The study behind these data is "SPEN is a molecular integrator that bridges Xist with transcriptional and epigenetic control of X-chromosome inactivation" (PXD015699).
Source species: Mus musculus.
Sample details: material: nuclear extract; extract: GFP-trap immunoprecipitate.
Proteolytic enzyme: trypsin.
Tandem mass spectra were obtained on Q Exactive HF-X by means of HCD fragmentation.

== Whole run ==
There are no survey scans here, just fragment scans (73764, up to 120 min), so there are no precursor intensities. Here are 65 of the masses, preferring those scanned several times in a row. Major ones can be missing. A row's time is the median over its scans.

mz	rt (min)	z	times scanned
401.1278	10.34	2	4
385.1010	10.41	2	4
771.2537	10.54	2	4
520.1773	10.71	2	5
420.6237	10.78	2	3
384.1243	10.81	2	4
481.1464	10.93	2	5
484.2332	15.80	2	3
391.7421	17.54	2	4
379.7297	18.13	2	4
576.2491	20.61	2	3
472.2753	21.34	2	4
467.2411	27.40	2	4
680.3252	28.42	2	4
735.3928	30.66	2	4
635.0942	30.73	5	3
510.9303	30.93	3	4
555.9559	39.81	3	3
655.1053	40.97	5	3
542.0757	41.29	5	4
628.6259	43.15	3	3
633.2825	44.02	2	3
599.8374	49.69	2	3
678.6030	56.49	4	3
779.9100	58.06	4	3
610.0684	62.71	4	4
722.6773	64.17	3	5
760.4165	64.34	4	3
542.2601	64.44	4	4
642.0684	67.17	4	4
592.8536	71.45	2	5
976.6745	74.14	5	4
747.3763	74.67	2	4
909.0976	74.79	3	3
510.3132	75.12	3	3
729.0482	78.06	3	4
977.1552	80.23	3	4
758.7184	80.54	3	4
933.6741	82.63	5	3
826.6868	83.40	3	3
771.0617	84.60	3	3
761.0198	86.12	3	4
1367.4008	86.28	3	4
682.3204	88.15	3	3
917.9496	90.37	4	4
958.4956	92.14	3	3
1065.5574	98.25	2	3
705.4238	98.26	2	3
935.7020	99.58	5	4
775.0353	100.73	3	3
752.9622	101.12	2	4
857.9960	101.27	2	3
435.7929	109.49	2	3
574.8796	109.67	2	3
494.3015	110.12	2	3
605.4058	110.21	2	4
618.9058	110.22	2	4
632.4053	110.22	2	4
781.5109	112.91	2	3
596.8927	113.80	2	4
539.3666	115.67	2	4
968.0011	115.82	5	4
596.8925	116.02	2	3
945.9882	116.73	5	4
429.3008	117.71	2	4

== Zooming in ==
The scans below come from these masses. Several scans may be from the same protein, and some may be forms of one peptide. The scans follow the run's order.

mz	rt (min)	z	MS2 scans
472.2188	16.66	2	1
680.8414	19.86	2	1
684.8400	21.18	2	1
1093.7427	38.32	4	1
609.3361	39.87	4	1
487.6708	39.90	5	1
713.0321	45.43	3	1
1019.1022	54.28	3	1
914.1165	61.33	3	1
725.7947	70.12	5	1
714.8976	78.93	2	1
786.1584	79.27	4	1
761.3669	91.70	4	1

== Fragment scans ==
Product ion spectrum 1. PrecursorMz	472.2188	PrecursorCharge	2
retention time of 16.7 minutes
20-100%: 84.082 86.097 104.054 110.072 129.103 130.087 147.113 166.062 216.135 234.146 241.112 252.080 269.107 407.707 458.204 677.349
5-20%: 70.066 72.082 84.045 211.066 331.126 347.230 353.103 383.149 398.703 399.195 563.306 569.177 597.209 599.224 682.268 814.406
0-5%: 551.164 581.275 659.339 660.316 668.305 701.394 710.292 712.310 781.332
Identified fragments: no assignments
Possible peptides: unknown

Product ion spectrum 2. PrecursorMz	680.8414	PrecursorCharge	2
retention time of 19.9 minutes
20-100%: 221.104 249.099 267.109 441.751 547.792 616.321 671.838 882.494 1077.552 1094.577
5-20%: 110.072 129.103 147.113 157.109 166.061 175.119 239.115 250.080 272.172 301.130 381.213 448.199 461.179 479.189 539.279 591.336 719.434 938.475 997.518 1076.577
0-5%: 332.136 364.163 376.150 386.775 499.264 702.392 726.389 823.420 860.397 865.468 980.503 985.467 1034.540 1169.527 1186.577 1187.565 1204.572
Identified fragments: 175.12 [y1 +R], 272.17 [y2 +P], 591.34 [y4 +YR], 719.43 [y5 +K], 882.49 [y6 +Y], 441.75 [y6(2+)], 997.52 [y7 +D], 499.26 [y7(2+)], 1094.58 [y8 +P], 547.79 [y8(2+)], 616.32 [y9(2+) +H], 267.11 [b2 +EH], 364.16 [b3 +P], 479.19 [b4 +D], 1186.58 [b9], 157.11 [y1-H2O], 865.47 [y6-NH3], 980.50 [y7-NH3], 1077.55 [y8-NH3], 539.28 [y8-NH3(2+)], 249.10 [b2-H2O], 461.18 [b4-H2O], 239.12 [a2], 671.84 [p-H2O(2+)], 376.15 [internal PDY], 110.07 [Imm-H]
Possible peptides:
* EHPDYKYRPR | 99%
Source protein: Transcription factor SOX-2 (Sox2, P48432) (or a close relative)

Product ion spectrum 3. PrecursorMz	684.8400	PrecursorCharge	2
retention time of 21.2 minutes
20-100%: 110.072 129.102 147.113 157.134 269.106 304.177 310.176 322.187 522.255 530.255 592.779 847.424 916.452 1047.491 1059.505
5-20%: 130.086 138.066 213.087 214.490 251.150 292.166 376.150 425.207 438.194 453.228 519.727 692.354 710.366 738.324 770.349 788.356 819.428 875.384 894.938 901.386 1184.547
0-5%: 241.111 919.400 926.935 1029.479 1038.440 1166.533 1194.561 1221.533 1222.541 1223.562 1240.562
Identified fragments: 147.11 [y1 +K], 310.18 [y2 +Y], 425.21 [y3 +D], 522.26 [y4 +P], 788.36 [y6 +EH], 916.45 [y7 +K], 1047.49 [y8 +M], 1184.55 [y9 +H], 592.78 [y9(2+)], 322.19 [b3 +ALH], 453.23 [b4 +M], 710.37 [b6 +KE], 847.42 [b7 +H], 1059.51 [b9 +PD], 530.26 [b9(2+)], 129.10 [y1-H2O], 130.09 [y1-NH3], 292.17 [y2-H2O], 770.35 [y6-H2O], 1029.48 [y8-H2O], 1166.53 [y9-H2O], 304.18 [b3-H2O], 692.35 [b6-H2O], 157.13 [a2], 819.43 [a7], 213.09 [internal PD], 241.11 [internal HM-CO], 251.15 [internal LH], 269.11 [internal HM], 376.15 [internal PDY], 110.07 [Imm-H]
Possible peptides:
* ALHMKEHPDYK | 99%
Source protein: Transcription factor SOX-2 (Sox2, P48432) (or a close relative)

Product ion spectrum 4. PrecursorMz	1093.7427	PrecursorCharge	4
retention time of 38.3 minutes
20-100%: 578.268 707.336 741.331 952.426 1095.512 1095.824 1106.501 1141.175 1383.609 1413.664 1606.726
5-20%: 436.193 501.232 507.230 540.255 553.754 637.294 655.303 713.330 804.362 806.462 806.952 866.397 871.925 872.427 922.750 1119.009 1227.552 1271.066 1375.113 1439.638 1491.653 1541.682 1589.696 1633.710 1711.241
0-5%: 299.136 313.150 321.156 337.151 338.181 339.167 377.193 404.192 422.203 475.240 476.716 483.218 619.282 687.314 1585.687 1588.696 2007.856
Identified fragments: 338.18 [y2 +RY], 475.24 [y3 +H], 1413.66 [y11], 707.34 [y11(2+)], 1227.55 [y21(2+)], 1271.07 [y22(2+) +S], 1383.61 [y24(2+) +PQ], 922.75 [y24(3+)], 1541.68 [y27(2+) +TSQ], 1633.71 [y29(2+) +PS], 299.14 [b3 +SNP], 436.19 [b4 +H], 507.23 [b5 +A], 578.27 [b6 +A], 741.33 [b7 +Y], 952.43 [b9 +PN], 476.72 [b9(2+)], 1106.50 [b11 +PG], 553.75 [b11(2+)], 1606.73 [b16], 321.16 [y2-NH3], 687.31 [y5-NH3], 1375.11 [y24-NH3(2+)], 1588.70 [b16-H2O], 1589.70 [b16-NH3], 313.15 [internal SQP], 339.17 [internal PGPS], 377.19 [internal PHAA], 501.23 [internal PSTSQ], 540.26 [internal PHAAY]
Possible peptides:
* SNPHAAYPNPGPSTSQPQSSMGYSATSQQPPQYSHQTHRY | 90%
Source protein: Cyclin-dependent kinase 8 (Cdk8, Q8R3L8)

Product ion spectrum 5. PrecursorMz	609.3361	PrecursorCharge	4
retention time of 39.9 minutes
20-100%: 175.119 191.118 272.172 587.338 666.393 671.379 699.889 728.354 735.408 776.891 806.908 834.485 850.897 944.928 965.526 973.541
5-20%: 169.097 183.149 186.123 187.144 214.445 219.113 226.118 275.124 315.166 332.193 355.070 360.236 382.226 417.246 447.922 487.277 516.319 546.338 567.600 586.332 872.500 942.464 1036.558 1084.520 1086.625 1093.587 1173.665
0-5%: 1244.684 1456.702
Identified fragments: 175.12 [y1 +R], 272.17 [y2 +P], 872.50 [y8], 973.54 [y9 +T], 487.28 [y9(2+)], 1086.63 [y10 +I], 1173.67 [y11 +S], 587.34 [y11(2+)], 1244.68 [y12 +A], 671.38 [y13(2+) +P], 447.92 [y13(3+)], 699.89 [y14(2+) +G], 735.41 [y15(2+) +A], 666.39 [b6], 382.23 [b7(2+) +P], 834.49 [b8 +A], 965.53 [b9 +M], 1036.56 [b10 +A], 1093.59 [b11 +G], 169.10 [internal PA], 226.12 [internal GPA]
Possible peptides:
* IRPLEGPAMAGPASITTDGAKKPR | 99%
Source protein: Proline-rich protein 12 (Prr12, E9PYL2)

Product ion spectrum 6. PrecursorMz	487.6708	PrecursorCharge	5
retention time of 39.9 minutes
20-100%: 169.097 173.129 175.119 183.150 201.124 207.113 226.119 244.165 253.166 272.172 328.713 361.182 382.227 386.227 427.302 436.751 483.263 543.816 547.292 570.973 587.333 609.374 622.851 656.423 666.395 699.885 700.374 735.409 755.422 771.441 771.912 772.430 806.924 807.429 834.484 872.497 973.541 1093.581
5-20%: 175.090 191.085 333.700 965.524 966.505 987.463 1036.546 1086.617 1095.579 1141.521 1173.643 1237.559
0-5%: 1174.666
Same neutral mass as scan 5, at another charge and at about the same time. The peaks in common include that scan's y2, y8, y9, y10, y11, y11(2+), y14(2+) and y15(2+).
Identified fragments: 175.12 [y1 +R], 272.17 [y2 +P], 656.42 [y6], 328.71 [y6(2+)], 771.44 [y7 +D], 386.23 [y7(2+)], 872.50 [y8 +T], 436.75 [y8(2+)], 973.54 [y9 +T], 1086.62 [y10 +I], 543.82 [y10(2+)], 1173.64 [y11 +S], 587.33 [y11(2+)], 622.85 [y12(2+) +A], 699.89 [y14(2+) +GP], 735.41 [y15(2+) +A], 609.37 [b5], 666.40 [b6 +G], 333.70 [b6(2+)], 382.23 [b7(2+) +P], 834.48 [b8 +A], 965.52 [b9 +M], 483.26 [b9(2+)], 1036.55 [b10 +A], 1093.58 [b11 +G], 547.29 [b11(2+)], 253.17 [b2-NH3], 169.10 [internal PA], 173.13 [internal SI-CO], 201.12 [internal SI], 226.12 [internal GPA]
Possible peptides:
* IRPLEGPAMAGPASITTDGAKKPR | 99%
Source protein: Proline-rich protein 12 (Prr12, E9PYL2)

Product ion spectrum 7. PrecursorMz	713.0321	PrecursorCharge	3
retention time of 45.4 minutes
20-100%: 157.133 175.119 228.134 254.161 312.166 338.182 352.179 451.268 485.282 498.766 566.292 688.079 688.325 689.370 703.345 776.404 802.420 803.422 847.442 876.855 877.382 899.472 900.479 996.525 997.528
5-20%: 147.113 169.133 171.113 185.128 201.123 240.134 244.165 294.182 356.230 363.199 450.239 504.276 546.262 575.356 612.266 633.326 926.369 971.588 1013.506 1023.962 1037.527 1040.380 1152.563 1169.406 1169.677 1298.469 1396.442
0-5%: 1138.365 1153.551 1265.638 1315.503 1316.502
Identified fragments: 147.11 [y1 +K], 504.28 [y5], 633.33 [y6 +E], 803.42 [y8 +AV], 1037.53 [y10 +FS], 1152.56 [y11 +D], 1265.64 [y12 +L], 185.13 [b2 +AI], 703.35 [b14(2+)], 157.13 [a2]
Possible peptides:
* AIGSKDDGKLDFSAVENGSVK | 90%
Source protein: Serine/threonine-protein kinase VRK1 (Vrk1, Q80X41)

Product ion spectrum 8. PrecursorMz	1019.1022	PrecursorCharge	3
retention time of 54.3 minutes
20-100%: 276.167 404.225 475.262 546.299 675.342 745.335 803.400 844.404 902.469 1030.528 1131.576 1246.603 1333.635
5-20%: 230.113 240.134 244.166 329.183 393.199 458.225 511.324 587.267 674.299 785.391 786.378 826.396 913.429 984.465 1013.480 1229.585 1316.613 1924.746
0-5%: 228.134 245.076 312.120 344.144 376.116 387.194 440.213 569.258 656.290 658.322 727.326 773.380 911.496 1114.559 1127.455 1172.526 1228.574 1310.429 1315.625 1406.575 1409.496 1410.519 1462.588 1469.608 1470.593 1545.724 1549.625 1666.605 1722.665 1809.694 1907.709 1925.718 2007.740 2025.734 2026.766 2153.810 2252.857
Identified fragments: 276.17 [y2 +TR], 404.23 [y3 +Q], 475.26 [y4 +A], 546.30 [y5 +A], 675.34 [y6 +E], 803.40 [y7 +Q], 902.47 [y8 +V], 1030.53 [y9 +Q], 1131.58 [y10 +T], 1246.60 [y11 +D], 1333.64 [y12 +S], 329.18 [b3 +KEA], 458.23 [b4 +E], 587.27 [b5 +E], 674.30 [b6 +S], 745.34 [b7 +A], 844.40 [b8 +V], 1722.67 [b16], 1809.69 [b17 +S], 658.32 [y6-NH3], 785.39 [y7-H2O], 786.38 [y7-NH3], 393.20 [y7-H2O(2+)], 1229.59 [y11-NH3], 1315.63 [y12-H2O], 1316.61 [y12-NH3], 240.13 [b2-H2O], 440.21 [b4-H2O], 569.26 [b5-H2O], 656.29 [b6-H2O], 727.33 [b7-H2O], 826.40 [b8-H2O], 1907.71 [b18-NH3], 228.13 [internal QV], 230.11 [internal TQ], 245.08 [internal ED], 344.14 [internal VED]
Possible peptides:
* KEAEESAVCAVEDM(ox)E(-h2o)CSDTQVQEAAQTR | 30%
* KEAEESAVCAVE(-h2o)DM(ox)ECSDTQVQEAAQTR | 30%
* KEAEESAVCAVED(-h2o)M(ox)ECSDTQVQEAAQTR | 25%
* another sequence or form | 15%
The peaks do not settle the modification site.
Source protein: Serine/threonine-protein kinase VRK1 (Vrk1, Q80X41)

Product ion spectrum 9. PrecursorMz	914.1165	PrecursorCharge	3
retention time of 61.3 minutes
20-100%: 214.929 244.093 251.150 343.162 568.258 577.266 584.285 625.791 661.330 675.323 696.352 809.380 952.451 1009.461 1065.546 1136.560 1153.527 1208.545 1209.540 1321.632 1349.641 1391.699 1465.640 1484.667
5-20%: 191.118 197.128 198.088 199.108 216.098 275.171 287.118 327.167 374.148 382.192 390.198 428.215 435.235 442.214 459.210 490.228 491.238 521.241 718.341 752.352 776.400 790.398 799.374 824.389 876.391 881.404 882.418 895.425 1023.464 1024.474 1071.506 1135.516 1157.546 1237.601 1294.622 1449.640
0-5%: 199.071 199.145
Identified fragments: 287.12 [y2 +HM], 374.15 [y3 +S], 584.29 [y5 +PL], 952.45 [y9], 1065.55 [y10 +I], 1136.56 [y11 +A], 1237.60 [y12 +T], 1294.62 [y13 +G], 1391.70 [y14 +P], 696.35 [y14(2+)], 251.15 [b2 +LH], 382.19 [b3 +M], 718.34 [b6 +AQH], 881.40 [b7 +Y], 1009.46 [b8 +Q], 1153.53 [b10 +SG], 577.27 [b10(2+)], 625.79 [b11(2+) +P], 1349.64 [b12 +V], 675.32 [b12(2+)], 752.35 [b14(2+) +PG], 1071.51 [y21-H2O(2+)], 1135.52 [b10-H2O], 568.26 [b10-H2O(2+)], 197.13 [internal PV], 198.09 [internal QS-H2O], 216.10 [internal QS], 327.17 [internal PGTA], 435.24 [internal PLSH]
Possible peptides:
* LHMAQHYQSGPVPGTAIN(-nh3)GTLPLSHM | 70%
* another sequence or form | 30%
Source protein: a variant or close relative of Transcription factor SOX-2 (Sox2, P48432), if the peptide is right

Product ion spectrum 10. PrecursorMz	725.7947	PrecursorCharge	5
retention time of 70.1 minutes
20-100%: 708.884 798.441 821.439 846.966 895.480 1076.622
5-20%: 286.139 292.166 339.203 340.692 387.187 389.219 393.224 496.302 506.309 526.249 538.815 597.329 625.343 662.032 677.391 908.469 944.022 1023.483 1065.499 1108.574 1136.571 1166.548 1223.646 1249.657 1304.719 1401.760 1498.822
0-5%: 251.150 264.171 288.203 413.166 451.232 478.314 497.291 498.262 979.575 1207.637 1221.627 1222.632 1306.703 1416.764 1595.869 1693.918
Identified fragments: 288.20 [y2 +LR], 496.30 [y4 +AH], 625.34 [y5 +E], 979.58 [y8 +LQL], 1076.62 [y9 +P], 538.82 [y9(2+)], 1304.72 [y11 +PM], 1401.76 [y12 +P], 1498.82 [y13 +P], 1595.87 [y14 +P], 798.44 [y14(2+)], 846.97 [y15(2+) +P], 597.33 [y16(3+) +P], 944.02 [y17(2+) +P], 662.03 [y18(3+) +P], 393.22 [b4], 506.31 [b5 +L], 1416.76 [b14], 708.88 [b14(2+)], 821.44 [b16(2+) +PQ], 478.31 [a5], 251.15 [internal HL], 292.17 [internal PPP], 339.20 [internal PLQ], 389.22 [internal PPPP], 451.23 [internal LEAH]
Possible peptides:
* VGVHLLEPATRDGAPQPPPPPPPPMPLQLEAHLR | 90%
Source protein: Proline-rich protein 12 (Prr12, E9PYL2)

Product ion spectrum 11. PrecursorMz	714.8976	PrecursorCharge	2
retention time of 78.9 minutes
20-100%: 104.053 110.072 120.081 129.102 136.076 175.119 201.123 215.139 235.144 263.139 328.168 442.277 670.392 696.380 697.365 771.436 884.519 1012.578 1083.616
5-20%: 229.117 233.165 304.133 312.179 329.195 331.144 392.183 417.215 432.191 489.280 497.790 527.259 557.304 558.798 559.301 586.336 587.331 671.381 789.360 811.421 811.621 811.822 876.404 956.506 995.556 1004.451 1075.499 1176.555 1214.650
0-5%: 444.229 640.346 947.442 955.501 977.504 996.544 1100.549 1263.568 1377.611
Identified fragments: 175.12 [y1 +R], 329.20 [y3 +GP], 442.28 [y4 +L], 557.30 [y5 +D], 670.39 [y6 +L], 771.44 [y7 +T], 884.52 [y8 +L], 1012.58 [y9 +Q], 1083.62 [y10 +A], 1214.65 [y11 +M], 215.14 [b2 +LT], 417.22 [b4 +MA], 995.56 [y9-NH3], 497.79 [y9-H2O(2+)], 328.17 [b3-H2O], 527.26 [b5-H2O], 640.35 [b6-H2O], 304.13 [internal TMA], 331.14 [internal MAQ], 432.19 [internal TMAQ], 444.23 [internal MAQL], 104.05 [Imm-M]
Possible peptides:
* LTMAQLTLDLGPR | 99%
Source protein: Growth/differentiation factor 3 (Gdf3, Q07104)

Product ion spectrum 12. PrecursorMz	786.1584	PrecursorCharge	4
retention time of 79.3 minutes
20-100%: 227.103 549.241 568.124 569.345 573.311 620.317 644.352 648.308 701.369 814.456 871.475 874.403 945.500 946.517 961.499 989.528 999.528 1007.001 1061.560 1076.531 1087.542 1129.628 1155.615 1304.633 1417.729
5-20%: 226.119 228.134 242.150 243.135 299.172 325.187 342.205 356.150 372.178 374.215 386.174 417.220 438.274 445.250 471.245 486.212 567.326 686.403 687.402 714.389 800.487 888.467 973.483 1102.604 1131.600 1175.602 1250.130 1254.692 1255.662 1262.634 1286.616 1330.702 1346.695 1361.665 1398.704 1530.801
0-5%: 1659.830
Identified fragments: 417.22 [y3 +NQR], 573.31 [y5 +GV], 644.35 [y6 +A], 701.37 [y7 +G], 814.46 [y8 +L], 871.48 [y9 +G], 999.53 [y11 +GA], 1155.62 [y13 +GV], 1254.69 [y14 +V], 1007.00 [y23(2+)], 945.50 [b9], 1129.63 [b11 +LA], 1175.60 [y27-NH3(2+)], 226.12 [b2-H2O], 227.10 [b2-NH3], 228.13 [internal GGL], 242.15 [internal AGL], 299.17 [internal GAGL], 325.19 [internal LPGG], 438.27 [internal PGGLL]
Possible peptides:
* DKYTLPGGLLAPGGNSMASGVGVGAGLGAGVNQR | 90%
Source protein: a variant or close relative of Transcription factor SOX-2 (Sox2, P48432)
Likely interfering peptide: IEEVLSGVLDTELR (2+, m/z 786.93): 243.14 [b2], 372.18 [b3], 471.25 [b4], 989.53 [y9], 1102.60 [y10]

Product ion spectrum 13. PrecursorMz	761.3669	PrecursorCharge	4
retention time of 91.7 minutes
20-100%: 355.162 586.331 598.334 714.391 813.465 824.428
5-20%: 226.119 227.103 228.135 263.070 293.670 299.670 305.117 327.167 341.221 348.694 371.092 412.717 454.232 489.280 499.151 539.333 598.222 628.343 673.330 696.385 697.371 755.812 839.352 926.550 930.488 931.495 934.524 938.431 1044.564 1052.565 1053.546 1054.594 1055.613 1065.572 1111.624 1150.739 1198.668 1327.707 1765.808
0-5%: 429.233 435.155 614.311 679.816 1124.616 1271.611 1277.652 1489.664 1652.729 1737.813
Identified fragments: 598.33 [y6], 299.67 [y6(2+)], 824.43 [y8 +PE], 412.72 [y8(2+)], 1277.65 [y13], 679.82 [b13(2+)], 1489.66 [b14 +M], 1652.73 [b15 +Y], 1765.81 [b16 +L], 1737.81 [a16], 226.12 [internal PGA], 327.17 [internal AAPS], 355.16 [internal PGAE], 454.23 [internal PGAEV]
Possible peptides:
* APCQAGDLRDMISMYLPGAEVPEPAAPSR | 90%
Source protein: Transcription factor SOX-2 (Sox2, P48432)

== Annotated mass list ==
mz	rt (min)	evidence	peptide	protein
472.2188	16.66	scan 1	not assigned	-
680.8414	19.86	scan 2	EHPDYKYRPR	Sox2 (or a close relative)
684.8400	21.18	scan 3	ALHMKEHPDYK	Sox2 (or a close relative)
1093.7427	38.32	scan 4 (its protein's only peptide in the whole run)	SNPHAAYPNPGPSTSQPQSSMGYSATSQQPPQYSHQTHRY	Cdk8 (rests on one peptide)
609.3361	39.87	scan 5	IRPLEGPAMAGPASITTDGAKKPR	Prr12
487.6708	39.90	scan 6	IRPLEGPAMAGPASITTDGAKKPR	Prr12
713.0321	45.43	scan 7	AIGSKDDGKLDFSAVENGSVK	Vrk1
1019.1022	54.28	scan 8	KEAEESAVCAVEDM(ox)E(-h2o)CSDTQVQEAAQTR (site uncertain)	Vrk1
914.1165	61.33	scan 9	LHMAQHYQSGPVPGTAIN(-nh3)GTLPLSHM (uncertain)	a variant or close relative of Sox2, if the peptide is right
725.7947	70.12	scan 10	VGVHLLEPATRDGAPQPPPPPPPPMPLQLEAHLR	Prr12
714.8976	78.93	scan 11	LTMAQLTLDLGPR	Gdf3
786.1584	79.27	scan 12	DKYTLPGGLLAPGGNSMASGVGVGAGLGAGVNQR	a variant or close relative of Sox2
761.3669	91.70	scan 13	APCQAGDLRDMISMYLPGAEVPEPAAPSR	Sox2

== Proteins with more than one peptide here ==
- Scans 2, 3, 12 and 13: 4 peptides of Transcription factor SOX-2 (Sox2, P48432) or of its close relatives. Scan 9 may belong here too.
- Scans 5, 6 and 10: 2 peptides of Proline-rich protein 12 (Prr12, E9PYL2). These scans cover residues 816-849 and 1169-1192 of its 2035 residues.
- Scans 7 and 8: 2 peptides of Serine/threonine-protein kinase VRK1 (Vrk1, Q80X41). These scans cover residues 330-350 and 360-387 of its 440 residues.